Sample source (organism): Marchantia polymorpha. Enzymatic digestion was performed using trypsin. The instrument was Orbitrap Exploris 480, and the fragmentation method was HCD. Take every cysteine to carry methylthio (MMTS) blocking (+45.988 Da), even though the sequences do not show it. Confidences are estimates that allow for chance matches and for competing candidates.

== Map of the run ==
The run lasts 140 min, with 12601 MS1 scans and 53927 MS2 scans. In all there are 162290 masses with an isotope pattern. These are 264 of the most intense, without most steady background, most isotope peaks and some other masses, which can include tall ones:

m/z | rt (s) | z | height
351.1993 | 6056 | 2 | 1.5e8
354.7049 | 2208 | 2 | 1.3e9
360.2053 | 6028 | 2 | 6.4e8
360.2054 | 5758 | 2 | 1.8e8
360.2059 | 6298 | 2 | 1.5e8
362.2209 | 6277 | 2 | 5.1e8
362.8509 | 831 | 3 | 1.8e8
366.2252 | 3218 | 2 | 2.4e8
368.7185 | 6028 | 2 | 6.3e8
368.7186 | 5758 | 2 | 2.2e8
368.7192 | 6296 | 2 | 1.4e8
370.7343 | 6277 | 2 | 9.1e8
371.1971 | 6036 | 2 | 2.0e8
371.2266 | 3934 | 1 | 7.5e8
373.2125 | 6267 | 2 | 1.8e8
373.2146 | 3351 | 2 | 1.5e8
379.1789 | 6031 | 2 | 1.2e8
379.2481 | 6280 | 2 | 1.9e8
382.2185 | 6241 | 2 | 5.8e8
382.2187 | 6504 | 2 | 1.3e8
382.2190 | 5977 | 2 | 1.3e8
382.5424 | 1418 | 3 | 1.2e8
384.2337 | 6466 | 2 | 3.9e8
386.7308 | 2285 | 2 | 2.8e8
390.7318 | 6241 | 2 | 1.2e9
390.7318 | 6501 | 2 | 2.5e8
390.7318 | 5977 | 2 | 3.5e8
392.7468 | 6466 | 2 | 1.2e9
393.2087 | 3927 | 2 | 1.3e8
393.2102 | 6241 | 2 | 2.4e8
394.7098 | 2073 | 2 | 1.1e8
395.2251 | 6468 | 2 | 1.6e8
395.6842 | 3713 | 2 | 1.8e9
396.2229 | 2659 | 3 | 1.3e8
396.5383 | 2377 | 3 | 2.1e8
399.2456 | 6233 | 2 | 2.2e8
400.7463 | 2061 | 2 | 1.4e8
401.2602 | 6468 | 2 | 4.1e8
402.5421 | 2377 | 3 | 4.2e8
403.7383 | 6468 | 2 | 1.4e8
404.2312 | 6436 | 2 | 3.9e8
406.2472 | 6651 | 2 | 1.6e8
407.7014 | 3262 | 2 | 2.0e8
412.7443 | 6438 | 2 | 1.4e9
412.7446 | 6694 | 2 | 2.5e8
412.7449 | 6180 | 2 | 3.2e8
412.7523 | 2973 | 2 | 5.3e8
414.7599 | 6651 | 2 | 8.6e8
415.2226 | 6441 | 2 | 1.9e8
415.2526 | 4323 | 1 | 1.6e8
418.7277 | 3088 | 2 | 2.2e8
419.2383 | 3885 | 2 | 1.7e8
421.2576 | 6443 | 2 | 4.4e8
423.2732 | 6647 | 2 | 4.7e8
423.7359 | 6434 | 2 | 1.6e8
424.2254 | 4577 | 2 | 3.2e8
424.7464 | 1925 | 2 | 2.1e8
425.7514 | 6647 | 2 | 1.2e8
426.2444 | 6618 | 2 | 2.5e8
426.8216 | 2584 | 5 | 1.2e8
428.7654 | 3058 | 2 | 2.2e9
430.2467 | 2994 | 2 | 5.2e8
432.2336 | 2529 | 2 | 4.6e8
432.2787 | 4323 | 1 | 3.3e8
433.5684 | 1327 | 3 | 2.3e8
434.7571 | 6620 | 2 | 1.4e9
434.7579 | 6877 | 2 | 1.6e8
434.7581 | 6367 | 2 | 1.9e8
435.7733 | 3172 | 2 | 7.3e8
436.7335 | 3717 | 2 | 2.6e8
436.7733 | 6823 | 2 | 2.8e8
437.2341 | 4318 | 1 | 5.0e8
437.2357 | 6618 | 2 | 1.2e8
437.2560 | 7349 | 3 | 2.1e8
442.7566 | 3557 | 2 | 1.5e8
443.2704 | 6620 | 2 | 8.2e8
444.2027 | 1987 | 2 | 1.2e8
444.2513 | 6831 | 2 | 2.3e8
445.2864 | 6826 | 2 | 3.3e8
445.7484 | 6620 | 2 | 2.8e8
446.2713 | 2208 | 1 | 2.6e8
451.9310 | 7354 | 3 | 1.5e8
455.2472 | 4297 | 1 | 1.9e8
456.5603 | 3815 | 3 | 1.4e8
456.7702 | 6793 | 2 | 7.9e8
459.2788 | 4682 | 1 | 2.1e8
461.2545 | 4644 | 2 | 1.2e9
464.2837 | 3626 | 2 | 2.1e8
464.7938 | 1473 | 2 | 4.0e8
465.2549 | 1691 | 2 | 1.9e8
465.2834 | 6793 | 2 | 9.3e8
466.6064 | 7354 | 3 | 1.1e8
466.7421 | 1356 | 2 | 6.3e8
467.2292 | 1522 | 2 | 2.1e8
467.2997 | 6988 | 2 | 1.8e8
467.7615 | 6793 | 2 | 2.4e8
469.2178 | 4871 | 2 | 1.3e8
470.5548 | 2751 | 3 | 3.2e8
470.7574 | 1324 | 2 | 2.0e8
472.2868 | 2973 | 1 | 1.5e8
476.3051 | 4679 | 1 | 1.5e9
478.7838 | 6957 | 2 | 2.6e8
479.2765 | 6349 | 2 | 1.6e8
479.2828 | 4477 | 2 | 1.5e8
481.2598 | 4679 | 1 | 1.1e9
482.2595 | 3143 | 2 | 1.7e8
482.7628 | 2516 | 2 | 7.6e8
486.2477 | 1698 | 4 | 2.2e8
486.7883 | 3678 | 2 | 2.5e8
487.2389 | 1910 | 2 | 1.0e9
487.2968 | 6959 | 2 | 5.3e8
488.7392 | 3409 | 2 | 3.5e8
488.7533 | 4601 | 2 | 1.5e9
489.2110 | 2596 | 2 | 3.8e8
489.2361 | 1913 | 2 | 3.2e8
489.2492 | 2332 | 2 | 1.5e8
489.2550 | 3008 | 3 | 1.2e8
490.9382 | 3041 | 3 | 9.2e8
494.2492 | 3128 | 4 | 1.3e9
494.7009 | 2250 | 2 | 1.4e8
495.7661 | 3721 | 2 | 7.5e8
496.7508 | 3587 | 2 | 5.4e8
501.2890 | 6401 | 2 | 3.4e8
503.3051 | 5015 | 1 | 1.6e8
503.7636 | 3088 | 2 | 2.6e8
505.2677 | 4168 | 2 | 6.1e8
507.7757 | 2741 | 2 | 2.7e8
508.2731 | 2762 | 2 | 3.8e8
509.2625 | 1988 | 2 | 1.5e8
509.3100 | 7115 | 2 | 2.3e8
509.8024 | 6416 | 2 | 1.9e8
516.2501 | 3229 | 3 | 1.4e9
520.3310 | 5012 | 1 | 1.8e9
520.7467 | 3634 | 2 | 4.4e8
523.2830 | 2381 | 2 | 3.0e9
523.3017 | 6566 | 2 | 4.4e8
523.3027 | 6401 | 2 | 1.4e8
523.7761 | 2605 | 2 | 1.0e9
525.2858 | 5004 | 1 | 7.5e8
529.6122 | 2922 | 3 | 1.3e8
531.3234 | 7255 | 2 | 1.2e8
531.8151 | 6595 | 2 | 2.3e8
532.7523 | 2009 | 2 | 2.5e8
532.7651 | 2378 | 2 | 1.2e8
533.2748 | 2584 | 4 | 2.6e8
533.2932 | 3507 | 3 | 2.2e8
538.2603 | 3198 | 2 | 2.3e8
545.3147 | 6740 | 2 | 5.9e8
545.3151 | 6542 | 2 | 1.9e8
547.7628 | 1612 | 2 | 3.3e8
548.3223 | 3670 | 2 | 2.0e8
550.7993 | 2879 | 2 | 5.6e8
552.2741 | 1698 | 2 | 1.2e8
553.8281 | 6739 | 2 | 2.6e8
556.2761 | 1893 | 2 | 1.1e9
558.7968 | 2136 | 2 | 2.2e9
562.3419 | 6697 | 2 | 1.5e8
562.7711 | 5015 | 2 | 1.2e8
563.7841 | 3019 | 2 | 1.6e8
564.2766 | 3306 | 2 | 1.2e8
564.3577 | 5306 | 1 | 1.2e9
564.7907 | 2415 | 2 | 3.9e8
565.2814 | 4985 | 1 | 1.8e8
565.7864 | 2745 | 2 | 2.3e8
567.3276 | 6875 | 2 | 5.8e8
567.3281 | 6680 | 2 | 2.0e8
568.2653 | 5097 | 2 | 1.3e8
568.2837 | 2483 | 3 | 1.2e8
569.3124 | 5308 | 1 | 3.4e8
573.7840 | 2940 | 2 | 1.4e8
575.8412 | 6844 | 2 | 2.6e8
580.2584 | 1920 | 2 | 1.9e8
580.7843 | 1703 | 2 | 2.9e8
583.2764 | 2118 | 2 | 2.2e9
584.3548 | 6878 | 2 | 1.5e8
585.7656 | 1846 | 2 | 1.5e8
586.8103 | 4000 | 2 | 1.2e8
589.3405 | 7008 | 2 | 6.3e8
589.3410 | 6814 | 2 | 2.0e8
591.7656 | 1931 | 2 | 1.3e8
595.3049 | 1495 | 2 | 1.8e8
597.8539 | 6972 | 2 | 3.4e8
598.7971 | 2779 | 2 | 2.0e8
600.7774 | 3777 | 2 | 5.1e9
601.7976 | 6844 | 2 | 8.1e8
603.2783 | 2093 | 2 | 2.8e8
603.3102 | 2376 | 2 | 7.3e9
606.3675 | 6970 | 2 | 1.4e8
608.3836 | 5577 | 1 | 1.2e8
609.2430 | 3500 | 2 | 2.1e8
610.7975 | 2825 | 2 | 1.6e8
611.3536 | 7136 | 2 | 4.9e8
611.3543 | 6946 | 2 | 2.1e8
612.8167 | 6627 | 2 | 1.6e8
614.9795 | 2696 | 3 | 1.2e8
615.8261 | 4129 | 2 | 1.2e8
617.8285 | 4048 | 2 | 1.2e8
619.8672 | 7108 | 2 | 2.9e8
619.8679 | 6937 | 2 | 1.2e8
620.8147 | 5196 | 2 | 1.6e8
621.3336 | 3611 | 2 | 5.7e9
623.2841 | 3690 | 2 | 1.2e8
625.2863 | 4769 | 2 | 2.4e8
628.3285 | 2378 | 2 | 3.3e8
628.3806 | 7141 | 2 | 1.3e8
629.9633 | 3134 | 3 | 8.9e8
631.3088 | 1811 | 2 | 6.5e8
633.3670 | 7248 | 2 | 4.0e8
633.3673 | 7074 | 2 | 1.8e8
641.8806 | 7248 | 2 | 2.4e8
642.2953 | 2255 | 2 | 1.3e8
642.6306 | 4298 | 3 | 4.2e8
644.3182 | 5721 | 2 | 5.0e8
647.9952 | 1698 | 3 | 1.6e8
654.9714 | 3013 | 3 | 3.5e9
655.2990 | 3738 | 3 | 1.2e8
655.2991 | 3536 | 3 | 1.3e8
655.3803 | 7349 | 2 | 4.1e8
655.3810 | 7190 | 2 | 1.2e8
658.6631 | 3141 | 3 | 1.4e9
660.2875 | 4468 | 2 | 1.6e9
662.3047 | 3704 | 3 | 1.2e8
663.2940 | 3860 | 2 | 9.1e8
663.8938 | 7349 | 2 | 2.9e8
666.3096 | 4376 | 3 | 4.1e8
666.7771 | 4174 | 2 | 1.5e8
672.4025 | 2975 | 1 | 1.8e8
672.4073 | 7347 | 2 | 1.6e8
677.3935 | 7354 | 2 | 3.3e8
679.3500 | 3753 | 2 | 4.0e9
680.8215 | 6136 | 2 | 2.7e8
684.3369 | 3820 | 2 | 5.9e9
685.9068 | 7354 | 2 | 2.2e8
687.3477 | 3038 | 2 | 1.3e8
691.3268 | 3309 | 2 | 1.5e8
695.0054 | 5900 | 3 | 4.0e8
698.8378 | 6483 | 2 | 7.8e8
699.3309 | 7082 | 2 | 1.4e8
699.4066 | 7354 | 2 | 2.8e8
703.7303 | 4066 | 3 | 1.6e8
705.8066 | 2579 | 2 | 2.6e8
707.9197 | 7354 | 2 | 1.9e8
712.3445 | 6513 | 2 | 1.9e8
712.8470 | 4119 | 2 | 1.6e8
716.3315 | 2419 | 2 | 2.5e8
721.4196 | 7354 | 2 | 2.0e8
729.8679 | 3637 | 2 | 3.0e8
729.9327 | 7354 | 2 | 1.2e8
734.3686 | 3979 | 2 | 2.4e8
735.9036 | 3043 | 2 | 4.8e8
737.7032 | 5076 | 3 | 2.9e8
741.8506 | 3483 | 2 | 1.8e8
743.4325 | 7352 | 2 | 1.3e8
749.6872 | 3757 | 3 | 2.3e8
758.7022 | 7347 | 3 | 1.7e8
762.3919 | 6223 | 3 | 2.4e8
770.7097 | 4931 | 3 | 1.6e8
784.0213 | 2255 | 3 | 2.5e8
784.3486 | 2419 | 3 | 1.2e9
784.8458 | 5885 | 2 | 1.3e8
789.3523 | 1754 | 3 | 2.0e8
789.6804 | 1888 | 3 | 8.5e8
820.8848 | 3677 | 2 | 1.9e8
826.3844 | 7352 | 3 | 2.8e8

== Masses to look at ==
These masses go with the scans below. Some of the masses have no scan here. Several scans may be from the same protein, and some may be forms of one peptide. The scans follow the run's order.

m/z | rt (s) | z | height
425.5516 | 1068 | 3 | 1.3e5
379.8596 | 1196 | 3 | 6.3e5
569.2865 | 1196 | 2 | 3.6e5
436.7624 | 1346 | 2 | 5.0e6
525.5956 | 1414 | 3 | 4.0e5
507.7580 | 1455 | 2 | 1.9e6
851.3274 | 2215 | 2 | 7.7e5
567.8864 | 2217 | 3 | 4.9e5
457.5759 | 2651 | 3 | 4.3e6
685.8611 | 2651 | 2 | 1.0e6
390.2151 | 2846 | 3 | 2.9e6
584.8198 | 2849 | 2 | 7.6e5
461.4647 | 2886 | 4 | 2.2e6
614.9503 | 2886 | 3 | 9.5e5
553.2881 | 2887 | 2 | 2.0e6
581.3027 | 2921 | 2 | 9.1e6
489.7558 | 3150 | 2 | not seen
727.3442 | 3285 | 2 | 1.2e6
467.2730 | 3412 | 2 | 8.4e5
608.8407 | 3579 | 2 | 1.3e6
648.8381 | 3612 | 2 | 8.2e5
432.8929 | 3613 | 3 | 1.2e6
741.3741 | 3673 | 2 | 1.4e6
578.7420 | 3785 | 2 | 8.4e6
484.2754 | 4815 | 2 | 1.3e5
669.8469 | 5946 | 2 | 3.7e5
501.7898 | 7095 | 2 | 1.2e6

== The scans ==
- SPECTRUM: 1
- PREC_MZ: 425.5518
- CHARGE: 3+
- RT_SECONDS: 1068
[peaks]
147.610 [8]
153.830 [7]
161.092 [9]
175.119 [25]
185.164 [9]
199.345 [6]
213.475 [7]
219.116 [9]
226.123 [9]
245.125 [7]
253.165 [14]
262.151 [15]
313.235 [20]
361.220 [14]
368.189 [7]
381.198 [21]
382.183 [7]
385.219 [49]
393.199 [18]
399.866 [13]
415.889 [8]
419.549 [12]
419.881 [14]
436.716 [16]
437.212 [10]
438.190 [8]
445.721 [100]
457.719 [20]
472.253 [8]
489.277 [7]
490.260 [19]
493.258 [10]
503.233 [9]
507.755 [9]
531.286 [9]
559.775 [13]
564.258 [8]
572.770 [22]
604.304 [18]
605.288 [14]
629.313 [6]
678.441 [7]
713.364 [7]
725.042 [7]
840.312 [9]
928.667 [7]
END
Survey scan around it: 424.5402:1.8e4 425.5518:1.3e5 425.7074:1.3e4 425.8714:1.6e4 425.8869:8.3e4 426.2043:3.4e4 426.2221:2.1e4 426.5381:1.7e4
Sequences that fit:
1. LRDERDEVSR | 99%
Source protein: PLAC8 family protein (Mp_5g18280, A0AAF6BJP2)
Fragment ions:
175.119	y1+
245.125	y2-NH3+
253.165	b2-NH3+
262.151	y2+
361.220	y3+
368.189	b3-NH3+
381.198	y6++
385.219	b3+
393.199	b6++
419.549	prec-H2O+++
419.881	prec-NH3+++
436.716	y7-H2O++
445.721	y7++
457.719	b7++
472.253	y4-H2O+
490.260	y4+
503.233	y8++
572.770	y9-NH3++
605.288	y5+

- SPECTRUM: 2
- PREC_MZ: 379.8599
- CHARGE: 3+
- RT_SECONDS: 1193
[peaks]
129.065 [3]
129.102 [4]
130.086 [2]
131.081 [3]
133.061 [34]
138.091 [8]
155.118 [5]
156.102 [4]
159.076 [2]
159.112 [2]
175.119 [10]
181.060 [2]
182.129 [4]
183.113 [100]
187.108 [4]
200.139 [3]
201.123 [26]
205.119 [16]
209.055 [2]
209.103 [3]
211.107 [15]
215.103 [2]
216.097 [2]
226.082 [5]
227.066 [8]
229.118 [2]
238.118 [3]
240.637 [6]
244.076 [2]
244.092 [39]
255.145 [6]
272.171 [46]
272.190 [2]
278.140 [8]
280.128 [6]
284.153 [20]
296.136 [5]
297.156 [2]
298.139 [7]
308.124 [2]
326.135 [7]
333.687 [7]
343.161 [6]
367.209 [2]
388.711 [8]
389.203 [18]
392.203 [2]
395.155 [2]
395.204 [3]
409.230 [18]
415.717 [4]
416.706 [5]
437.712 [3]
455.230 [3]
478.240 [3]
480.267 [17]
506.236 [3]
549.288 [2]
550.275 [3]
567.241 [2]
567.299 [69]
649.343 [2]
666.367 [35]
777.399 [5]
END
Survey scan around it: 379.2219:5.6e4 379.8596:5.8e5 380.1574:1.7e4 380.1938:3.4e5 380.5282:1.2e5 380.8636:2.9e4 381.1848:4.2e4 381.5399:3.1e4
Sequences that fit:
1. EVDQVSAHPR | 99%
Source protein: Uncharacterized protein (Mp_1g21380, A0AAF6ASM7)
Fragment ions:
131.081	internal SA-CO
159.076	internal SA
159.112	internal VS-CO
175.119	y1+
187.108	internal VS
201.123	a2+
205.119	y3++
209.103	internal AH
211.107	b2-H2O+
215.103	internal VD
216.097	internal DQ-CO
229.118	b2+
240.637	y4++
244.092	internal DQ
255.145	y2-NH3+
272.171	y2+
284.153	y5++
296.136	internal SAH
326.135	b3-H2O+
333.687	y6++
343.161	internal VDQ
388.711	y7-H2O++
389.203	y7-NH3++
392.203	y3-NH3+
395.204	internal VSAH
409.230	y3+
455.230	y8++
480.267	y4+
549.288	y5-H2O+
550.275	y5-NH3+
567.299	y5+
649.343	y6-NH3+
666.367	y6+
777.399	y7-NH3+

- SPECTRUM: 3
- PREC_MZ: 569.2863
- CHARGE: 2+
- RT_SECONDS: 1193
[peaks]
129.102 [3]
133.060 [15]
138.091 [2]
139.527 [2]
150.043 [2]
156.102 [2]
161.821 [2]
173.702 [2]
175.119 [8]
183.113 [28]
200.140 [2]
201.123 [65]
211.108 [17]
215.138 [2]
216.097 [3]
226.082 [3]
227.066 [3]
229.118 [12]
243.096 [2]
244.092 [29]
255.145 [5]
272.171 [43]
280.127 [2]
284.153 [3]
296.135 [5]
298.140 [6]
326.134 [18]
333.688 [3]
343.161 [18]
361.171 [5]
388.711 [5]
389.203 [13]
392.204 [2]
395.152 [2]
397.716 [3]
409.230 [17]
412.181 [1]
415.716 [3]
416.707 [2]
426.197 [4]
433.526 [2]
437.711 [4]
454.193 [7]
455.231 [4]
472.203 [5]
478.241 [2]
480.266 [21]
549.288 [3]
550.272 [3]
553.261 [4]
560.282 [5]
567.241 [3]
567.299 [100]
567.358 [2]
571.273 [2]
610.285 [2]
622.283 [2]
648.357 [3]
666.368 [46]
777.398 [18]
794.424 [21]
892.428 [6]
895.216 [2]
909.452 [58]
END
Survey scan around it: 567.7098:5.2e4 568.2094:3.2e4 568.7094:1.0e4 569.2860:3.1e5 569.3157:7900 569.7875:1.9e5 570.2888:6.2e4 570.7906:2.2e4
Same neutral mass as scan 2, at another charge and at about the same time. Shared peaks include that scan's y2+, y3+, y4+, y5+, y5++, y6+, y6++ and y8++.
Sequences that fit:
1. EVDQVSAHPR | 99%
Source protein: Uncharacterized protein (Mp_1g21380, A0AAF6ASM7)
Fragment ions:
175.119	y1+
201.123	a2+
211.108	b2-H2O+
216.097	internal DQ-CO
229.118	b2+
244.092	internal DQ
255.145	y2-NH3+
272.171	y2+
284.153	y5++
296.135	internal SAH
326.134	b3-H2O+
333.688	y6++
343.161	internal VDQ
388.711	y7-H2O++
389.203	y7-NH3++
392.204	y3-NH3+
397.716	y7++
409.230	y3+
454.193	b4-H2O+
455.231	y8++
472.203	b4+
480.266	y4+
549.288	y5-H2O+
550.272	y5-NH3+
553.261	b5-H2O+
560.282	prec-H2O++
567.299	y5+
571.273	b5+
648.357	y6-H2O+
666.368	y6+
777.398	y7-NH3+
794.424	y7+
892.428	y8-NH3+
909.452	y8+

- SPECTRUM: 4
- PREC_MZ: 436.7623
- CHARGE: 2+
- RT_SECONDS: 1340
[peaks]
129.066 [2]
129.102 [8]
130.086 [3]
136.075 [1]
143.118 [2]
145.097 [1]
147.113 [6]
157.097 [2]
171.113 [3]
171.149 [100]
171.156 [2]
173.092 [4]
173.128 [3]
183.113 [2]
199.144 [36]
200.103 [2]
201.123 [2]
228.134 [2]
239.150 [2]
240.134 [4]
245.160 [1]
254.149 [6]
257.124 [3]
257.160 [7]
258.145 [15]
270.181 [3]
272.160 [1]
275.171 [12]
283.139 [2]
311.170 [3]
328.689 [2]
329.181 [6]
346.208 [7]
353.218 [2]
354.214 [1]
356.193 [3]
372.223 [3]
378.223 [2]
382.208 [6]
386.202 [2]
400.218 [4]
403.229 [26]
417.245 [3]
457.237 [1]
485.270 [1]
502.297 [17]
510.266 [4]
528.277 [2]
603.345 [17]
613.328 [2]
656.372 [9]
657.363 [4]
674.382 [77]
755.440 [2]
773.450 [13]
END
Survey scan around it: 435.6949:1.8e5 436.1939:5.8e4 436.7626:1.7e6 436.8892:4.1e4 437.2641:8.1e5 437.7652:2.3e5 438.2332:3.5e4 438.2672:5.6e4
Sequences that fit:
1. VVATVGAQK | 99%
Source protein: Uncharacterized protein (AXG93_1054s1010, A0A176WME4)
Fragment ions:
129.066	internal GA
129.102	y1-H2O+
130.086	y1-NH3+
143.118	internal VA-CO
145.097	internal AT-CO
147.113	y1+
157.097	internal VG
171.113	internal VA
171.149	a2+
173.092	internal AT
173.128	internal TV-CO
183.113	internal TV-H2O
199.144	b2+
200.103	internal AQ
201.123	internal TV
228.134	internal VGA
254.149	internal VAT-H2O
257.124	internal GAQ
257.160	y2-H2O+
258.145	y2-NH3+
270.181	b3+
272.160	internal VAT
275.171	y2+
328.689	y7-H2O++
329.181	y3-NH3+
346.208	y3+
353.218	b4-H2O+
356.193	internal VGAQ
378.223	y8-H2O++
386.202	y4-NH3+
403.229	y4+
485.270	y5-NH3+
502.297	y5+
603.345	y6+
656.372	y7-H2O+
674.382	y7+
755.440	y8-H2O+
773.450	y8+

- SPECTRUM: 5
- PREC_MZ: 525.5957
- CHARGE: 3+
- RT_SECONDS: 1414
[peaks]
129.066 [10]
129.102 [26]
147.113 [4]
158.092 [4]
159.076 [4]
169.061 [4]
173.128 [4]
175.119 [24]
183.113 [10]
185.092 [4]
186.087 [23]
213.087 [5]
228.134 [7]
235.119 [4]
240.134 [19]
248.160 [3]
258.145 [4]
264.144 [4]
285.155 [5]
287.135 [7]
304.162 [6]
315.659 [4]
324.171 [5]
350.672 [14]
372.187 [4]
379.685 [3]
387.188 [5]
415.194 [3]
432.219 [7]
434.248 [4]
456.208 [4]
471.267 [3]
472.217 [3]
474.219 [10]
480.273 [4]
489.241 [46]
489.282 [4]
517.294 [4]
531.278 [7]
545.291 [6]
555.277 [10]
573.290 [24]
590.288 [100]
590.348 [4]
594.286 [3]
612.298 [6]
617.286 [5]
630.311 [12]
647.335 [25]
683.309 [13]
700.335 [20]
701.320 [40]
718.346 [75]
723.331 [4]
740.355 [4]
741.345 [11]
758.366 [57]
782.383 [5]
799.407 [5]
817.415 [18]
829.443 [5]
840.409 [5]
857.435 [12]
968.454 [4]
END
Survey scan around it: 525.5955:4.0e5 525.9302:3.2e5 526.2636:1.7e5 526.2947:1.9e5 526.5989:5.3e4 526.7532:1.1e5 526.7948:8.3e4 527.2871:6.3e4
Sequences that fit:
1. KEESVGQVQTGQER | 99%
Source protein: Uncharacterized protein (Mp_7g11080, A0AAF6BYA9)
Fragment ions:
158.092	y1-NH3+
159.076	internal TG
175.119	y1+
185.092	b3-H2O++
186.087	internal GQ
228.134	internal QV
240.134	b2-H2O+
258.145	b2+
285.155	internal VGQ
287.135	y2-NH3+
304.162	y2+
315.659	b6++
350.672	y6-H2O++
372.187	internal SVGQ
379.685	b7++
387.188	b3+
415.194	y3-NH3+
432.219	y3+
456.208	b4-H2O+
472.217	y4-NH3+
474.219	b4+
489.241	y4+
545.291	a5+
555.277	b5-H2O+
573.290	b5+
590.288	y5+
612.298	b6-H2O+
630.311	b6+
700.335	y6-H2O+
701.320	y6-NH3+
718.346	y6+
740.355	b7-H2O+
741.345	b7-NH3+
758.366	b7+
799.407	y7-H2O+
817.415	y7+
829.443	a8+
840.409	b8-NH3+
857.435	b8+

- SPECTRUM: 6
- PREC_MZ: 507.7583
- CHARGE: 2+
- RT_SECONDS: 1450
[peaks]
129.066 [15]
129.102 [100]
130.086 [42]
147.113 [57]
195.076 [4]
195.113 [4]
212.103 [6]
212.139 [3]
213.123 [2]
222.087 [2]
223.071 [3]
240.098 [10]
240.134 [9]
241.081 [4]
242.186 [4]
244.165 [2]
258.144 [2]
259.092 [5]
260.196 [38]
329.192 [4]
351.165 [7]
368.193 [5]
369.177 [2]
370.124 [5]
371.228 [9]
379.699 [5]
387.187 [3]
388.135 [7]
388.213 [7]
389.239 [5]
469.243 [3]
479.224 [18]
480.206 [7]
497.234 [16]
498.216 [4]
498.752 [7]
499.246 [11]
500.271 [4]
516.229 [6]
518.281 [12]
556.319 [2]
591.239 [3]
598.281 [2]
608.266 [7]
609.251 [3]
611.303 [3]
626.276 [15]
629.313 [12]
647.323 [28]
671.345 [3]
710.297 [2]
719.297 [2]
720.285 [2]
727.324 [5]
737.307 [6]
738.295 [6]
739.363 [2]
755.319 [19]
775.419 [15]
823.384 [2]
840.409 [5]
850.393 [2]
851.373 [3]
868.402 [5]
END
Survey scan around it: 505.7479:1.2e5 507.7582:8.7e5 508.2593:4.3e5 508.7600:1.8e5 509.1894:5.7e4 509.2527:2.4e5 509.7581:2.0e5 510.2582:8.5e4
Sequences that fit:
1. [-17.0265]-QQKEEELK | 99%
Source protein: V-type proton ATPase subunit C (AXG93_523s1180, A0A176VX99)
Fragment ions:
129.102	y1-H2O+
130.086	y1-NH3+
147.113	y1+
212.103	a2+
222.087	b2-H2O+
223.071	b2-NH3+
240.098	b2+
240.134	internal KE-H2O
241.081	internal EE-H2O
242.186	y2-H2O+
258.144	internal KE
259.092	internal EE
260.196	y2+
351.165	b3-NH3+
368.193	b3+
369.177	internal KEE-H2O
370.124	internal EEE-H2O
371.228	y3-H2O+
379.699	y6-NH3++
387.187	internal KEE
388.135	internal EEE
388.213	y6++
389.239	y3+
469.243	a4+
479.224	b4-H2O+
480.206	b4-NH3+
497.234	b4+
498.752	prec-H2O++
499.246	prec-NH3++
500.271	y4-H2O+
516.229	internal KEEE
518.281	y4+
598.281	a5+
608.266	b5-H2O+
609.251	b5-NH3+
626.276	b5+
629.313	y5-H2O+
647.323	y5+
727.324	a6+
737.307	b6-H2O+
738.295	b6-NH3+
755.319	b6+
775.419	y6+
840.409	a7+
850.393	b7-H2O+
851.373	b7-NH3+
868.402	b7+

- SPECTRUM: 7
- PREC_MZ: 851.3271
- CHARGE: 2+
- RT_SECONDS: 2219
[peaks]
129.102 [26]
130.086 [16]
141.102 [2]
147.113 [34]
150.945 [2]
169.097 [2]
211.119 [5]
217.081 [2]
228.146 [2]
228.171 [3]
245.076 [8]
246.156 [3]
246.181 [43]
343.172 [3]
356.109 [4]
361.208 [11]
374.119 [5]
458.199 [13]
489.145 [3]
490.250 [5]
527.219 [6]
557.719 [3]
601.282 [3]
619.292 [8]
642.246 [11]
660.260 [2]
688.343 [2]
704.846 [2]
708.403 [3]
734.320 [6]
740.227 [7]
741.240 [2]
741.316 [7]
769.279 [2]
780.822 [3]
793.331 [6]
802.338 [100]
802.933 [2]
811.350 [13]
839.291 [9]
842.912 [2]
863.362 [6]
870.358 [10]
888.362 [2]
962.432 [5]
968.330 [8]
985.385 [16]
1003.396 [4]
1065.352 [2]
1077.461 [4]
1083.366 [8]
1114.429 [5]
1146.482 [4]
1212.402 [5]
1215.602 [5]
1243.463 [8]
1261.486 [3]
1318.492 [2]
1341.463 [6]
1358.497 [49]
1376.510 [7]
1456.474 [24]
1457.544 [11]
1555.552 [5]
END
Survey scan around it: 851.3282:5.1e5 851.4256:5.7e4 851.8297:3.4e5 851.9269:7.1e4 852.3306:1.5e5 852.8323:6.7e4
Sequences that fit:
1. ARDDS[+79.9663]DVEDEEDVK | 99%
Source protein: Uncharacterized protein (Mp_1g21380, A0AAF6ASM7)
Fragment ions:
129.102	y1-H2O+
130.086	y1-NH3+
147.113	y1+
211.119	b2-NH3+
217.081	internal ED-CO
228.146	b2+
228.171	y2-H2O+
245.076	internal ED
246.181	y2+
343.172	b3+
356.109	internal EDE-H2O
361.208	y3+
374.119	internal EDE
458.199	b4+
489.145	internal DEED
490.250	y4+
527.219	b5-H3PO4+
557.719	b10-H3PO4++
601.282	y5-H2O+
619.292	y5+
642.246	b6-H3PO4+
734.320	y6+
740.227	b6+
741.316	b7-H3PO4+
802.338	prec-H3PO4++
839.291	b7+
863.362	y7+
870.358	b8-H3PO4+
962.432	y8+
968.330	b8+
985.385	b9-H3PO4+
1065.352	b9-H2O+
1077.461	y9+
1083.366	b9+
1114.429	b10-H3PO4+
1146.482	y10-H3PO4+
1212.402	b10+
1243.463	b11-H3PO4+
1358.497	b12-H3PO4+
1456.474	b12+
1555.552	b13+

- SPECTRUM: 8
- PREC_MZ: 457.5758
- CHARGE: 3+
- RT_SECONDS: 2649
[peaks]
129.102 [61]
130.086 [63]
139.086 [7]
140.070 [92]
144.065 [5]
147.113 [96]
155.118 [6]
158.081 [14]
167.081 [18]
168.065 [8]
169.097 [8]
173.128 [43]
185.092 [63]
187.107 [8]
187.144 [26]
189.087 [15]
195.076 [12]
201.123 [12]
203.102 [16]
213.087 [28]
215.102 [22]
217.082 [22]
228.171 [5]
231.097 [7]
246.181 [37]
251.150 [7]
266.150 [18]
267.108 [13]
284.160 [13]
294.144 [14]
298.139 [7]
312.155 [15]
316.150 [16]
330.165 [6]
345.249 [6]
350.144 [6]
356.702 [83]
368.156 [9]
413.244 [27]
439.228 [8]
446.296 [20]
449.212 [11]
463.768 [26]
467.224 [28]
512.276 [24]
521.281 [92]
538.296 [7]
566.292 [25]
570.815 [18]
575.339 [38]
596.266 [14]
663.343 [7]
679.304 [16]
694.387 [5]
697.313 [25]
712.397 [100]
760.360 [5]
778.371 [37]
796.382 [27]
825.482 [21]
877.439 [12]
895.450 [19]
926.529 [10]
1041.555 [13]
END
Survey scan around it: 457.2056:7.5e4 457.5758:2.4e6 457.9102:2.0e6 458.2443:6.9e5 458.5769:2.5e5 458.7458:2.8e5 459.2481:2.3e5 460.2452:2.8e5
Sequences that fit:
1. ETVDTIHETVVK | 99%
Source protein: V-type proton ATPase subunit C (AXG93_523s1180, A0A176VX99)
Fragment ions:
129.102	y1-H2O+
130.086	y1-NH3+
147.113	y1+
173.128	y3++
187.107	internal VD-CO
189.087	internal DT-CO
201.123	internal TV
203.102	a2+
213.087	b2-H2O+
215.102	internal VD
217.082	internal DT
228.171	y2-H2O+
231.097	b2+
246.181	y2+
251.150	internal IH
267.108	internal HE
298.139	internal TVD-H2O
312.155	b3-H2O+
316.150	internal TVD
330.165	b3+
345.249	y3+
350.144	internal HET-H2O
356.702	y6++
368.156	internal HET
413.244	y7++
446.296	y4+
463.768	y8++
467.224	internal DTIH
512.276	y9-H2O++
521.281	y9++
570.815	y10++
575.339	y5+
694.387	y6-H2O+
712.397	y6+
778.371	b7-H2O+
796.382	b7+
825.482	y7+
926.529	y8+
1041.555	y9+

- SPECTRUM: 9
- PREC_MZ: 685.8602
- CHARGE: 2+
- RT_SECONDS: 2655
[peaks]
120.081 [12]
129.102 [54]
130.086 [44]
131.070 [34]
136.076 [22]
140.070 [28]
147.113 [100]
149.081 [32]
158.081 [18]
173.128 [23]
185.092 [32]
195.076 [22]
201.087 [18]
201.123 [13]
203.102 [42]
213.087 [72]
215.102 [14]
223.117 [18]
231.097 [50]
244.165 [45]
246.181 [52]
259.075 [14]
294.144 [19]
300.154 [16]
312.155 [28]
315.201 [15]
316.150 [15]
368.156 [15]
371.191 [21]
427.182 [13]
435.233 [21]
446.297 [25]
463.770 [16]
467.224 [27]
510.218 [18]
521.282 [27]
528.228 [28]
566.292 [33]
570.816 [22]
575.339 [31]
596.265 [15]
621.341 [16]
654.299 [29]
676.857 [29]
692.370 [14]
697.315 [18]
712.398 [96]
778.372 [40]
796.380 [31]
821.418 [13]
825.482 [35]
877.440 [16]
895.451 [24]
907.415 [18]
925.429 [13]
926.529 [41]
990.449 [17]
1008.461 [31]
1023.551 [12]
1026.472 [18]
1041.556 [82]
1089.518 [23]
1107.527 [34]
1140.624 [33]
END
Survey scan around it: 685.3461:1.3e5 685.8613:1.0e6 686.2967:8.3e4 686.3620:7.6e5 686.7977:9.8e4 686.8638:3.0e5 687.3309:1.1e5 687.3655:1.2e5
The same neutral mass as scan 8, at another charge and at about the same time. Recurring here: scan 8's y5+, y6+, y7+, y8+, y8++, y9+, y9++ and y10++.
Sequences that fit:
1. ETVDTIHETVVK | 99%
Source protein: V-type proton ATPase subunit C (AXG93_523s1180, A0A176VX99)
Fragment ions:
129.102	y1-H2O+
130.086	y1-NH3+
147.113	y1+
173.128	internal TV-CO
201.123	internal TV
203.102	a2+
213.087	b2-H2O+
215.102	internal VD
231.097	b2+
246.181	y2+
312.155	b3-H2O+
316.150	internal TVD
368.156	internal HET
427.182	b4-H2O+
446.297	y4+
463.770	y8++
467.224	internal DTIH
521.282	y9++
528.228	b5-H2O+
570.816	y10++
575.339	y5+
621.341	y11++
676.857	prec-H2O++
712.398	y6+
778.372	b7-H2O+
796.380	b7+
825.482	y7+
907.415	b8-H2O+
925.429	b8+
926.529	y8+
1008.461	b9-H2O+
1023.551	y9-H2O+
1026.472	b9+
1041.556	y9+
1107.527	b10-H2O+
1140.624	y10+

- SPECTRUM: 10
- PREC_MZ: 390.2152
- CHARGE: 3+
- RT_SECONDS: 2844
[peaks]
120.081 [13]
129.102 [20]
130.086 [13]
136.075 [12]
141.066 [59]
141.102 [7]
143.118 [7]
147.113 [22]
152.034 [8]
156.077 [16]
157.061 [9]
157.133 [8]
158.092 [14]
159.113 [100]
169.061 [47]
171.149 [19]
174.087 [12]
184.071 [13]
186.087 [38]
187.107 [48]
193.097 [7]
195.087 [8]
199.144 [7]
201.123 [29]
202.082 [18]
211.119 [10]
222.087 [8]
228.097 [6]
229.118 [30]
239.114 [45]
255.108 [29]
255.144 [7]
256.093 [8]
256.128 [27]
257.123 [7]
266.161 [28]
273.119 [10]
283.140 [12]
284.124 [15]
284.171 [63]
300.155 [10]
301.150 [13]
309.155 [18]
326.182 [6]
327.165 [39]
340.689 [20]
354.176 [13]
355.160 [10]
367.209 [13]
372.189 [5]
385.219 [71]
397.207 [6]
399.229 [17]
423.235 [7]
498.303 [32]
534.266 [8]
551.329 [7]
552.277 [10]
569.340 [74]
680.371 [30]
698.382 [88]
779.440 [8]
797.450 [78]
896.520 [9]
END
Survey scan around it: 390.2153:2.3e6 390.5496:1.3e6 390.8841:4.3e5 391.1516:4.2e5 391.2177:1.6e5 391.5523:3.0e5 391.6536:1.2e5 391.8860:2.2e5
Sequences that fit:
1. ANSVVEAITHK | 99%
Source protein: V-type proton ATPase subunit C (AXG93_523s1180, A0A176VX99)
Fragment ions:
129.102	y1-H2O+
130.086	y1-NH3+
147.113	y1+
158.092	a2+
159.113	internal SV-CO
169.061	b2-NH3+
171.149	internal VV-CO
174.087	internal NS-CO
184.071	internal NS-H2O
186.087	b2+
187.107	internal SV
199.144	internal VV
201.123	internal VE-CO
202.082	internal NS
211.119	internal TH-CO
229.118	internal VE
239.114	internal TH
255.108	b3-H2O+
256.093	b3-NH3+
266.161	y2-H2O+
273.119	b3+
283.140	internal NSV-H2O
284.171	y2+
300.155	internal VEA
301.150	internal NSV
340.689	y6-H2O++
354.176	b4-H2O+
355.160	b4-NH3+
367.209	y3-H2O+
372.189	b4+
385.219	y3+
399.229	y7++
423.235	internal AITH
498.303	y4+
551.329	y5-H2O+
569.340	y5+
680.371	y6-H2O+
698.382	y6+
779.440	y7-H2O+
797.450	y7+
896.520	y8+

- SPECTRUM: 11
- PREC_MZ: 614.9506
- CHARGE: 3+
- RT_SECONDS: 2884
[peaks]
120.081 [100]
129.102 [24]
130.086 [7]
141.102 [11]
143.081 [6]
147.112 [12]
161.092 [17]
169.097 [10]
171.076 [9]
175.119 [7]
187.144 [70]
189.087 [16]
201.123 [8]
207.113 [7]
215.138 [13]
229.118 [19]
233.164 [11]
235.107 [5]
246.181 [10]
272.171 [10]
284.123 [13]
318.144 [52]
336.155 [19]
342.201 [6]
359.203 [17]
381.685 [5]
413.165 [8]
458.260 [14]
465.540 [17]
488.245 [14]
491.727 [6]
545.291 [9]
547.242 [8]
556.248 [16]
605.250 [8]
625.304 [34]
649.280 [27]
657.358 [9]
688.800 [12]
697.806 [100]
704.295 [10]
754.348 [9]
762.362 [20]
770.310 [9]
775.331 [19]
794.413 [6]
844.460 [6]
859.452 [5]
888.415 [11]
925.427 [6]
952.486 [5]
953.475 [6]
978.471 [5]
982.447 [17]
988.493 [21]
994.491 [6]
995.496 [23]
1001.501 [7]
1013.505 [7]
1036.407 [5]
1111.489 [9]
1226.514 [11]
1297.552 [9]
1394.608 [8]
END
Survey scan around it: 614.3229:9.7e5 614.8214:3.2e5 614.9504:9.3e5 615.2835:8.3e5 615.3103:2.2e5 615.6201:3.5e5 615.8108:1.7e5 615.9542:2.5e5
Sequences that fit:
1. TSFLPADEGYHHESPR | 99%
Source protein: PLAC8 family protein (Mp_5g18280, A0AAF6BJP2)
Fragment ions:
120.081	imm. F
141.102	internal PA-CO
161.092	a2+
169.097	internal PA
171.076	b2-H2O+
175.119	y1+
189.087	b2+
207.113	internal SF-CO
235.107	internal SF
272.171	y2+
284.123	internal PAD
318.144	b3-H2O+
336.155	b3+
359.203	y3+
381.685	y6++
413.165	internal PADE
488.245	y4+
491.727	y8++
547.242	y9-H2O++
556.248	y9++
605.250	y10-NH3++
625.304	y5+
649.280	y11++
688.800	y12-H2O++
697.806	y12++
754.348	y13++
762.362	y6+
925.427	y7+
982.447	y8+
1111.489	y9+
1226.514	y10+
1297.552	y11+
1394.608	y12+

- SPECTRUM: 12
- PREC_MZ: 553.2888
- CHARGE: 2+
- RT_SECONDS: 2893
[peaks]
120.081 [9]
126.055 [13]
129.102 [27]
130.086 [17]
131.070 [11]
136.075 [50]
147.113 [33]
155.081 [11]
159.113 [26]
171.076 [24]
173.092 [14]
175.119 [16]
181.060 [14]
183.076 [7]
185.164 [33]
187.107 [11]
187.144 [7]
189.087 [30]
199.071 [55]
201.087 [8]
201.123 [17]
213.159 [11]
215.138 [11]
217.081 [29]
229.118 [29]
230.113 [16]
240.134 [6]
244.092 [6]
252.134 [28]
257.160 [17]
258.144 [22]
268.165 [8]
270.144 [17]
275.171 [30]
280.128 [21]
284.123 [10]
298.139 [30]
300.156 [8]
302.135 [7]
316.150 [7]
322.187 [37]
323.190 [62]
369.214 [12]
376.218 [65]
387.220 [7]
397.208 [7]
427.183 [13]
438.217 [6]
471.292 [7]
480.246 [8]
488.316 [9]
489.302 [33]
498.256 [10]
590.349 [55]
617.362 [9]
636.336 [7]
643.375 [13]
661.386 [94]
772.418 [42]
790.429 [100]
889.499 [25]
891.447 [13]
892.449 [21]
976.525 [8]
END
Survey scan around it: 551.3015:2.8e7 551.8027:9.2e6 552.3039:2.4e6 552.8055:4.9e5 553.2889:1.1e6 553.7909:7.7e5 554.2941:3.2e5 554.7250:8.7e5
Sequences that fit:
1. ESVEATLTQK | 99%
Source protein: BolA-like protein (AXG93_146s1190, A0A176W7S2)
Fragment ions:
129.102	y1-H2O+
130.086	y1-NH3+
147.113	y1+
155.081	internal AT-H2O
159.113	internal SV-CO
173.092	internal AT
183.076	internal EA-H2O
187.107	internal SV
187.144	internal TL-CO
189.087	a2+
199.071	b2-H2O+
201.087	internal EA
201.123	internal VE-CO
215.138	internal TL
217.081	b2+
229.118	internal VE
230.113	internal TQ
257.160	y2-H2O+
258.144	y2-NH3+
275.171	y2+
284.123	internal EAT-H2O
298.139	b3-H2O+
300.156	internal VEA
302.135	internal EAT
316.150	b3+
376.218	y3+
387.220	internal ATLT
427.183	b4-H2O+
471.292	y4-H2O+
489.302	y4+
590.349	y5+
643.375	y6-H2O+
661.386	y6+
772.418	y7-H2O+
790.429	y7+
889.499	y8+
976.525	y9+

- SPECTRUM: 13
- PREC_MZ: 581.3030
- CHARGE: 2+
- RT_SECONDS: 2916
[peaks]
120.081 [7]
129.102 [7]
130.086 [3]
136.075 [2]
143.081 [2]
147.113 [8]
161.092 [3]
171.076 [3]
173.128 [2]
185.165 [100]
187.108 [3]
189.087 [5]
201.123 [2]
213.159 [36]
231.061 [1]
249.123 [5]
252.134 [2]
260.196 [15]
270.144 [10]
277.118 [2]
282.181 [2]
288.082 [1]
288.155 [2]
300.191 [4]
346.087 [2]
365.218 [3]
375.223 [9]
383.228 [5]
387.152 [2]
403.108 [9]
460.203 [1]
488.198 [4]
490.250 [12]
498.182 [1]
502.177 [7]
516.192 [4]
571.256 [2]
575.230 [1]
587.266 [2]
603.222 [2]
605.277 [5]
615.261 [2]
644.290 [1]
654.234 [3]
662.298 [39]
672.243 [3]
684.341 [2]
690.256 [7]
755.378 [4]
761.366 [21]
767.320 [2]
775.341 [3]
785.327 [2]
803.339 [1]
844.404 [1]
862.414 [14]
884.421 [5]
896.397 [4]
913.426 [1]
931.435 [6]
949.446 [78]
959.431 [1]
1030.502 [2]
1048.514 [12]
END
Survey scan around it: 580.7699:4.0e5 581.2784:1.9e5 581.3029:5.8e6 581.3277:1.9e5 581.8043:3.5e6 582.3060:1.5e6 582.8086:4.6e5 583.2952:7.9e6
Sequences that fit:
1. IVSTVGDDDLK | 99%
Source protein: PLAC8 family protein (Mp_5g18280, A0AAF6BJP2)
Fragment ions:
129.102	y1-H2O+
130.086	y1-NH3+
147.113	y1+
161.092	internal ST-CO
171.076	internal ST-H2O
173.128	internal TV-CO
185.165	a2+
187.108	internal VS
189.087	internal ST
201.123	internal TV
213.159	b2+
231.061	internal DD
260.196	y2+
270.144	internal VST-H2O
282.181	b3-H2O+
288.082	internal GDD
288.155	internal VST
300.191	b3+
346.087	internal DDD
375.223	y3+
383.228	b4-H2O+
387.152	internal VGDD
403.108	internal GDDD
490.250	y4+
587.266	y5-H2O+
605.277	y5+
644.290	y6-H2O+
662.298	y6+
761.366	y7+
844.404	y8-H2O+
862.414	y8+
931.435	y9-H2O+
949.446	y9+
1030.502	y10-H2O+
1048.514	y10+

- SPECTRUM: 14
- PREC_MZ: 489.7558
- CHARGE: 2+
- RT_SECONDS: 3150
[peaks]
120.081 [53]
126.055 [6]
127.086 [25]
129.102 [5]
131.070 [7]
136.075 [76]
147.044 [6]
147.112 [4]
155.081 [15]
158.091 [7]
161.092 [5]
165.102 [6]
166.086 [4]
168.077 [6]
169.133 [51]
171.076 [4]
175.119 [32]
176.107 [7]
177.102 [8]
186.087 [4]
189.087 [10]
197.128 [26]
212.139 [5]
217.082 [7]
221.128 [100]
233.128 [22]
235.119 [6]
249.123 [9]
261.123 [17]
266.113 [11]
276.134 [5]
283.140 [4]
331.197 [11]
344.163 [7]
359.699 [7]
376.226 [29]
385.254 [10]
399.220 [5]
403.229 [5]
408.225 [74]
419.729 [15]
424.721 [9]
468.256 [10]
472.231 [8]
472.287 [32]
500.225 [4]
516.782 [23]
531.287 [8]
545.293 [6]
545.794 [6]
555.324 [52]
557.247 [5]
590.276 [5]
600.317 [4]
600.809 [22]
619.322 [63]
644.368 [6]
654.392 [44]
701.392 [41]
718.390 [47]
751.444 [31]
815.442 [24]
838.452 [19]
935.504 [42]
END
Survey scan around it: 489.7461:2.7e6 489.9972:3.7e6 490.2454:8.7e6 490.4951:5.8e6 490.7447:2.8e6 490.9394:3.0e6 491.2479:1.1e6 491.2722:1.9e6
Sequences that fit:
1. YPVM[+15.9949]SPLR | 99%
Source protein: V-type proton ATPase subunit C (AXG93_523s1180, A0A176VX99)
Fragment ions:
136.075	imm. Y
158.091	y1-NH3+
175.119	y1+
233.128	a2+
261.123	b2+
344.163	internal PVM[+15.9949]
359.699	y6++
376.226	y7-CH4SO++
385.254	y3+
399.220	y7-H2O++
408.225	y7++
472.287	y4+
555.324	y5-CH4SO+
619.322	y5+
654.392	y6-CH4SO+
718.390	y6+
751.444	y7-CH4SO+
815.442	y7+
Likely interfering peptide: TFQGPPHGIQVER (3+, m/z 489.26): b2+ 249.123, y3+ 403.229, y4+ 531.287, y5+ 644.368, y6+ 701.392, y7+ 838.452, y8+ 935.504

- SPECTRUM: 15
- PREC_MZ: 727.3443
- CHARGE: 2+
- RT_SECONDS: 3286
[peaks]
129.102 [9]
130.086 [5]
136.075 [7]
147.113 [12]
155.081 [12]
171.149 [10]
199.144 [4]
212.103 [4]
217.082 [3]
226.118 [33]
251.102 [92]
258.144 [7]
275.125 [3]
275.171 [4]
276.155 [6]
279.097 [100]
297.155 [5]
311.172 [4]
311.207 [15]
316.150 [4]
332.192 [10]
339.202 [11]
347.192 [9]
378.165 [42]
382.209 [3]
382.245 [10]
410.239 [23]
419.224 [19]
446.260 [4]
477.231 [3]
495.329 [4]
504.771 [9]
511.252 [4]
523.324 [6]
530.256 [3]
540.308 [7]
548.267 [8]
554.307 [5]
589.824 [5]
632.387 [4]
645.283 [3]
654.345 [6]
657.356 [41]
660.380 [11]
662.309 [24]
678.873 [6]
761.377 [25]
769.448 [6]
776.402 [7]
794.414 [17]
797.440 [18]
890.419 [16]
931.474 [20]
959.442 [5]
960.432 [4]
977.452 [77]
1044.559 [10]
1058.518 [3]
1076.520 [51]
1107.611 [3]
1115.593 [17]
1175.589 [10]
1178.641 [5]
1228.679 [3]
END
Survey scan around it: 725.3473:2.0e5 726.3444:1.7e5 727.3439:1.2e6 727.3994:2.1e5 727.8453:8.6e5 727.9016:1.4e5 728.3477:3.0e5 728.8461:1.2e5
Sequences that fit:
1. DYVVSEVNESGGAK | 99%
Source protein: Uncharacterized protein (Mp_1g21380, A0AAF6ASM7)
Fragment ions:
129.102	y1-H2O+
130.086	y1-NH3+
136.075	imm. Y
147.113	y1+
171.149	internal VV-CO
199.144	internal VV
217.082	internal SE
251.102	a2+
258.144	y3-NH3+
275.171	y3+
279.097	b2+
316.150	internal VSE
332.192	y4+
378.165	b3+
419.224	y5+
477.231	b4+
530.256	y6-H2O+
548.267	y6+
645.283	y7-NH3+
662.309	y7+
761.377	y8+
890.419	y9+
959.442	y10-H2O+
960.432	y10-NH3+
977.452	y10+
1058.518	y11-H2O+
1076.520	y11+
1175.589	y12+

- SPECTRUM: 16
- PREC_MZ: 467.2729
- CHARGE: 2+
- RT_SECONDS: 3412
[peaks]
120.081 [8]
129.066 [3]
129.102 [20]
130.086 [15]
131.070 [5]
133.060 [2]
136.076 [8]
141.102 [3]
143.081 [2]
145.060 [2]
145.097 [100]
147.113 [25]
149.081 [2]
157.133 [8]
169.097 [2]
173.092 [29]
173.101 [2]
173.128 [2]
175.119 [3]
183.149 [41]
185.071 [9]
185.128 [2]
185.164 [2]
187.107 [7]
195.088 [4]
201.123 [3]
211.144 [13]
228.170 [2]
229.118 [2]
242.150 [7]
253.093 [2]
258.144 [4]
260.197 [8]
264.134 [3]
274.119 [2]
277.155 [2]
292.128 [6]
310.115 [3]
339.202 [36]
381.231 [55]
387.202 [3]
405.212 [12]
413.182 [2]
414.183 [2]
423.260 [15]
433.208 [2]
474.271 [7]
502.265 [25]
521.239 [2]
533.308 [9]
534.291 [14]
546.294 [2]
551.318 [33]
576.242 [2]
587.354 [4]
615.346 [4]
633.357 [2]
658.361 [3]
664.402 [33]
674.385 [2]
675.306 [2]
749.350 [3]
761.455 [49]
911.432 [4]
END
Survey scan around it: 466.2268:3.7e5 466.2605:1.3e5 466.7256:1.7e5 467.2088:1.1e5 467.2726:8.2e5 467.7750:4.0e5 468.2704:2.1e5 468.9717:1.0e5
Sequences that fit:
1. TAPIQYLK | 99%
Source protein: EndoU domain-containing protein (AXG93_3017s1380, A0A176WGW7)
Fragment ions:
129.102	y1-H2O+
130.086	y1-NH3+
136.076	imm. Y
141.102	internal AP-CO
145.097	a2+
147.113	y1+
169.097	internal AP
173.092	b2+
183.149	internal PI-CO
211.144	internal PI
242.150	a3+
260.197	y2+
264.134	internal QY-CO
277.155	internal YL
292.128	internal QY
339.202	internal PIQ
381.231	y6++
405.212	internal IQY
423.260	y3+
502.265	internal PIQY
533.308	y4-H2O+
534.291	y4-NH3+
551.318	y4+
615.346	internal PIQYL
664.402	y5+
761.455	y6+

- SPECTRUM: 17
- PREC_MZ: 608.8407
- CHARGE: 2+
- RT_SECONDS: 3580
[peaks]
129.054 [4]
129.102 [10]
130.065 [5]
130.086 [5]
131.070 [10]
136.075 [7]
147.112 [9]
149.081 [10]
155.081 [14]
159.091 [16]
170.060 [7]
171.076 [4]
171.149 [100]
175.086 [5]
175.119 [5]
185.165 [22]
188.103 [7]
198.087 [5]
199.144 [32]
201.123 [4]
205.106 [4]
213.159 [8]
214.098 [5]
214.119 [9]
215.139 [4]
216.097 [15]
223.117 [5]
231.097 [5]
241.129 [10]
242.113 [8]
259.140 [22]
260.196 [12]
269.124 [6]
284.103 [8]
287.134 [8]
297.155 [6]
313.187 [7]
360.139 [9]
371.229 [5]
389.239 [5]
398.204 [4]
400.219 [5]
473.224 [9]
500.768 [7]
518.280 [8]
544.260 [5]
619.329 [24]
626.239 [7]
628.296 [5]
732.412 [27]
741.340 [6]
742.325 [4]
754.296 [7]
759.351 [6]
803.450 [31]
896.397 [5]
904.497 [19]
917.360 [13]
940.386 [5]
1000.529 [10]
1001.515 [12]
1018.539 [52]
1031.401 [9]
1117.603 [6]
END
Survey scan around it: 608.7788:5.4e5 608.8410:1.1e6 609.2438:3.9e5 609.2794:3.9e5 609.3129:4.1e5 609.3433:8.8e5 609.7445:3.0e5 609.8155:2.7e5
Sequences that fit:
1. VVNTALTEEIK | 99%
Source protein: BolA-like protein (AXG93_146s1190, A0A176W7S2)
Fragment ions:
129.102	y1-H2O+
130.086	y1-NH3+
147.112	y1+
171.149	a2+
188.103	internal NT-CO
198.087	internal NT-H2O
199.144	b2+
214.119	internal VN
215.139	internal LT
216.097	internal NT
231.097	internal TE
260.196	y2+
269.124	internal NTA-H2O
287.134	internal NTA
313.187	b3+
360.139	internal TEE
371.229	y3-H2O+
389.239	y3+
400.219	internal NTAL
473.224	internal LTEE
500.768	y9-H2O++
518.280	y4+
619.329	y5+
732.412	y6+
803.450	y7+
904.497	y8+
1000.529	y9-H2O+
1001.515	y9-NH3+
1018.539	y9+
1117.603	y10+

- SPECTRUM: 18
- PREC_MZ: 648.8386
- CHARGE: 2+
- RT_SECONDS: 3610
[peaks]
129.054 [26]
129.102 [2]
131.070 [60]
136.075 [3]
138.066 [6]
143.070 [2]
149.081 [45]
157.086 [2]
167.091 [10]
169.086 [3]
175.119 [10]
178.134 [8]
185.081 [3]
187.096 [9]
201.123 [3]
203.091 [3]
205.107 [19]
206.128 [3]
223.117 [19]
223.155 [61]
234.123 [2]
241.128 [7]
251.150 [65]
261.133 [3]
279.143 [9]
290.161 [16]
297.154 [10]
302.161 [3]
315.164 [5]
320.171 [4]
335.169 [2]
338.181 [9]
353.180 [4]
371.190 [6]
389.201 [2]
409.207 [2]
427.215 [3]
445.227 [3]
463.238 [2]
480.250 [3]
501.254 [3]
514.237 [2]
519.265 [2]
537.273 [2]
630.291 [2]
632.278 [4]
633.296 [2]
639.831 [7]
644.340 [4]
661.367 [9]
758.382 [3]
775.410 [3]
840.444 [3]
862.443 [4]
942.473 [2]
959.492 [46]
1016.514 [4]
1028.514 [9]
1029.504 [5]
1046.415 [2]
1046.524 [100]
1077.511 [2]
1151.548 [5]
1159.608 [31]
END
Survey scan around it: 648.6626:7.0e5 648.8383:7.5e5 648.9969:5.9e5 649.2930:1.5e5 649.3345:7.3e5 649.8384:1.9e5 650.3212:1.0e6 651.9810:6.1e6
Sequences that fit:
1. HLSPSNPFLER | 99%
Source protein: PLAC8 family protein (Mp_5g18280, A0AAF6BJP2)
Fragment ions:
175.119	y1+
201.123	internal LS
223.155	a2+
251.150	b2+
320.171	b3-H2O+
338.181	b3+
480.250	y8++
639.831	prec-H2O++
644.340	y5-NH3+
661.367	y5+
758.382	y6-NH3+
775.410	y6+
862.443	y7+
942.473	y8-NH3+
959.492	y8+
1028.514	y9-H2O+
1029.504	y9-NH3+
1046.524	y9+
1159.608	y10+

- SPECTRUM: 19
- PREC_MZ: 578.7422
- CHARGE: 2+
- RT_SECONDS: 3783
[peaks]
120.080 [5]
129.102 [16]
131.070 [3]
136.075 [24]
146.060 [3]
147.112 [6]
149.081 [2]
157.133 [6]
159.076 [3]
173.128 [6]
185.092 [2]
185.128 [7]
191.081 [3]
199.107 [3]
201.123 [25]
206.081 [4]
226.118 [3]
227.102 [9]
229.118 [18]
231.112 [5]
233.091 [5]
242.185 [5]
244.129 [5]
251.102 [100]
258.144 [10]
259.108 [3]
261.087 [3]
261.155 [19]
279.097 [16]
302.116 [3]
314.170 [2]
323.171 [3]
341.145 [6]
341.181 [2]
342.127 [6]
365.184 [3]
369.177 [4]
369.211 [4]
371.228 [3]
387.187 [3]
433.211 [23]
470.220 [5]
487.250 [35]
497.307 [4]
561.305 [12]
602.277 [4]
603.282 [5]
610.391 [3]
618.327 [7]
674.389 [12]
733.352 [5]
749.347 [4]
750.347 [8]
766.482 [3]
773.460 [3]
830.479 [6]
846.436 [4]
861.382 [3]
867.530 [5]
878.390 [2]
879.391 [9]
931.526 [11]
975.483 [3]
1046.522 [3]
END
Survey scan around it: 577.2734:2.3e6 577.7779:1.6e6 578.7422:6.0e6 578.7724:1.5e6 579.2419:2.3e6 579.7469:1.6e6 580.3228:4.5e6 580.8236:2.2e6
Sequences that fit:
1. DYEFDPENK | 99%
Source protein: V-type proton ATPase subunit C (AXG93_523s1180, A0A176VX99)
Fragment ions:
120.080	imm. F
129.102	y1-H2O+
136.075	imm. Y
147.112	y1+
199.107	internal PE-CO
227.102	internal PE
244.129	y4++
251.102	a2+
261.087	b2-H2O+
261.155	y2+
279.097	b2+
341.145	internal PEN
342.127	internal DPE
470.220	y4-NH3+
487.250	y4+
602.277	y5+
749.347	y6+
878.390	y7+

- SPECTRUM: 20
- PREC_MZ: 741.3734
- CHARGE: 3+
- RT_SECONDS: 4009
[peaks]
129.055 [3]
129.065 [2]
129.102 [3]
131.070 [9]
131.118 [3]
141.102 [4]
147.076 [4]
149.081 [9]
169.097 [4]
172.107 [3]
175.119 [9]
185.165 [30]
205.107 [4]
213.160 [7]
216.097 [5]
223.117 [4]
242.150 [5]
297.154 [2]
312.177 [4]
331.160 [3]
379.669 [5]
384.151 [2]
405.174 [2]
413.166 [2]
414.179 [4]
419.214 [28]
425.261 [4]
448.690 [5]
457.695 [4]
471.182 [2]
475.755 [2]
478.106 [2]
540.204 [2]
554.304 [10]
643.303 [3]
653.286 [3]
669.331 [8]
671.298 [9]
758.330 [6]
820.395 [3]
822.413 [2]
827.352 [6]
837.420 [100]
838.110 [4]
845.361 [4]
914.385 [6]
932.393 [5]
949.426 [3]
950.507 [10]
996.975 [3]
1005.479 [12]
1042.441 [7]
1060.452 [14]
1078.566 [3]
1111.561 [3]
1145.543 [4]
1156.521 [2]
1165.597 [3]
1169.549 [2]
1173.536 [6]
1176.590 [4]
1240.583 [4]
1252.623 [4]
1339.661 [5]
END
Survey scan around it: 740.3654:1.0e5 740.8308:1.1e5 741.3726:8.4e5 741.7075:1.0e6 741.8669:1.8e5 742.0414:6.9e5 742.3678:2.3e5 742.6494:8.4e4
Sequences that fit:
1. VIPN[+0.9840]GNSSLSSSQLPADEIHR | 75%
2. VIPNGN[+0.9840]SSLSSSQLPADEIHR | 15%
Source protein: PLAC8 family protein (Mp_5g18280, A0AAF6BJP2)
Fragment ions (top candidate):
141.102	internal PA-CO
169.097	internal PA
175.119	y1+
185.165	a2+
213.160	b2+
216.097	internal SQ
242.150	internal QL
312.177	y2+
384.151	internal PN[+0.9840]GN
413.166	internal PADE
419.214	y7++
425.261	y3+
471.182	internal PN[+0.9840]GNS
475.755	y8++
554.304	y4+
669.331	y5+
820.395	y7-NH3+
837.420	y7+
950.507	y8+
1005.479	y19++
1078.566	y9+
1111.561	prec++
1165.597	y10+
1252.623	y11+
1339.661	y12+

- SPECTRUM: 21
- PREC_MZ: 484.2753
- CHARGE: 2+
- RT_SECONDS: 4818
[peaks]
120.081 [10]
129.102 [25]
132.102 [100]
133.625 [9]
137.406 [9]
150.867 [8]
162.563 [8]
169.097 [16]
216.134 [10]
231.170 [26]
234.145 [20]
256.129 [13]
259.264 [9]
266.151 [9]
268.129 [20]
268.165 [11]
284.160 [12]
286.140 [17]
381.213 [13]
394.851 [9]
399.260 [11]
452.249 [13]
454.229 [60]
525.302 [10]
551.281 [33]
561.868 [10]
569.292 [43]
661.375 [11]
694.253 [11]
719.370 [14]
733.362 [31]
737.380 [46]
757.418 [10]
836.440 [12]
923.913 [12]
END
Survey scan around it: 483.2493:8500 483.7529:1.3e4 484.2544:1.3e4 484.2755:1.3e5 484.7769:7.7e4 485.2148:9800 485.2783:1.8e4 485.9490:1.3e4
Sequences that fit:
1. SPVPTSPAVL | 98%
Source protein: PLAC8 family protein (Mp_5g18280, A0AAF6BJP2)
Fragment ions:
132.102	y1+
169.097	internal PA
231.170	y2+
256.129	internal SPA
266.151	b3-H2O+
268.129	internal PTS-H2O
268.165	internal PAV
284.160	b3+
286.140	internal PTS
381.213	b4+
399.260	y4+
454.229	internal PTSPA
551.281	b6-H2O+
569.292	b6+
719.370	b8-H2O+
737.380	b8+

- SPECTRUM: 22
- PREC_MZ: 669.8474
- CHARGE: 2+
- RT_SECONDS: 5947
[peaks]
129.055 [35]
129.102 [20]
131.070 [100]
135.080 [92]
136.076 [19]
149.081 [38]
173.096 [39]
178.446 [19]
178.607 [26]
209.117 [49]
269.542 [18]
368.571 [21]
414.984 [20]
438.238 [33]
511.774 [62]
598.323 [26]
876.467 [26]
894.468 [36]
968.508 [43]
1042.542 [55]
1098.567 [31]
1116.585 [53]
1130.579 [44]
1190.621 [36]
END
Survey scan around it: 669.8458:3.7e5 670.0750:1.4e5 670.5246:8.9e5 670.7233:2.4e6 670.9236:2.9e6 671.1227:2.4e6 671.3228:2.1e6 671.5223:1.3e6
Sequences that fit: unassigned

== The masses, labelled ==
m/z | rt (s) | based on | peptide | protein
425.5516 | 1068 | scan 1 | LRDERDEVSR | PLAC8 family protein (A0AAF6BJP2)
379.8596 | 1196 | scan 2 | EVDQVSAHPR | Uncharacterized protein (A0AAF6ASM7)
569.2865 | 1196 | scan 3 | EVDQVSAHPR | Uncharacterized protein (A0AAF6ASM7)
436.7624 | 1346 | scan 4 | VVATVGAQK | Uncharacterized protein (A0A176WME4)
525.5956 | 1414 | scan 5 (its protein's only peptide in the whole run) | KEESVGQVQTGQER | Uncharacterized protein (A0AAF6BYA9) (rests on one peptide)
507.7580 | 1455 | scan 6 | [-17.0265]-QQKEEELK | V-type proton ATPase subunit C (A0A176VX99)
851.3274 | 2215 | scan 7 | ARDDS[+79.9663]DVEDEEDVK | Uncharacterized protein (A0AAF6ASM7)
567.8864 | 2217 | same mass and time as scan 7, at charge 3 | ARDDS[+79.9663]DVEDEEDVK | Uncharacterized protein (A0AAF6ASM7)
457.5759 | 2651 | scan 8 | ETVDTIHETVVK | V-type proton ATPase subunit C (A0A176VX99)
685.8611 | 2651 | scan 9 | ETVDTIHETVVK | V-type proton ATPase subunit C (A0A176VX99)
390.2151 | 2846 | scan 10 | ANSVVEAITHK | V-type proton ATPase subunit C (A0A176VX99)
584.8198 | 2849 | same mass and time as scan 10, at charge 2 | ANSVVEAITHK | V-type proton ATPase subunit C (A0A176VX99)
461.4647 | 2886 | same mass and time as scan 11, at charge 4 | TSFLPADEGYHHESPR | PLAC8 family protein (A0AAF6BJP2)
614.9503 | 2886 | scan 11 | TSFLPADEGYHHESPR | PLAC8 family protein (A0AAF6BJP2)
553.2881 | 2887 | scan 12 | ESVEATLTQK | BolA-like protein (A0A176W7S2)
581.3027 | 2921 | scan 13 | IVSTVGDDDLK | PLAC8 family protein (A0AAF6BJP2)
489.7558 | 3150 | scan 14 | YPVM[+15.9949]SPLR | V-type proton ATPase subunit C (A0A176VX99)
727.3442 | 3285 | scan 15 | DYVVSEVNESGGAK | Uncharacterized protein (A0AAF6ASM7)
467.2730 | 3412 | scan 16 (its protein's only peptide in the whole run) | TAPIQYLK | EndoU domain-containing protein (A0A176WGW7) (rests on one peptide)
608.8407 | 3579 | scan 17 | VVNTALTEEIK | BolA-like protein (A0A176W7S2)
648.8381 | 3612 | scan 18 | HLSPSNPFLER | PLAC8 family protein (A0AAF6BJP2)
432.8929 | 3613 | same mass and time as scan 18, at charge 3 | HLSPSNPFLER | PLAC8 family protein (A0AAF6BJP2)
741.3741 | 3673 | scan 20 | VIPN[+0.9840]GNSSLSSSQLPADEIHR (uncertain) | PLAC8 family protein (A0AAF6BJP2)
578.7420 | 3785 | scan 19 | DYEFDPENK | V-type proton ATPase subunit C (A0A176VX99)
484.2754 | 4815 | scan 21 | SPVPTSPAVL | PLAC8 family protein (A0AAF6BJP2)
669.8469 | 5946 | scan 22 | unknown | -
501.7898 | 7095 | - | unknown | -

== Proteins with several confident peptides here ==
- Scans 1, 11, 13, 18, 20 and 21: 6 peptides of PLAC8 family protein (Mp_5g18280, A0AAF6BJP2). These scans cover residues 62-71, 95-104, 700-737 and 739-759 of its 879 residues.
- Scans 2, 3, 7 and 15: 3 peptides of Uncharacterized protein (Mp_1g21380, A0AAF6ASM7). These scans cover residues 579-592 and 653-676 of its 830 residues.
- Scans 6, 8, 9, 10, 14 and 19: 5 peptides of V-type proton ATPase subunit C (AXG93_523s1180, A0A176VX99). These scans cover residues 62-72, 112-131 and 249-265 of its 446 residues.
- Scans 12 and 17: 2 peptides of BolA-like protein (AXG93_146s1190, A0A176W7S2). These scans cover residues 6-15 and 54-64 of its 91 residues.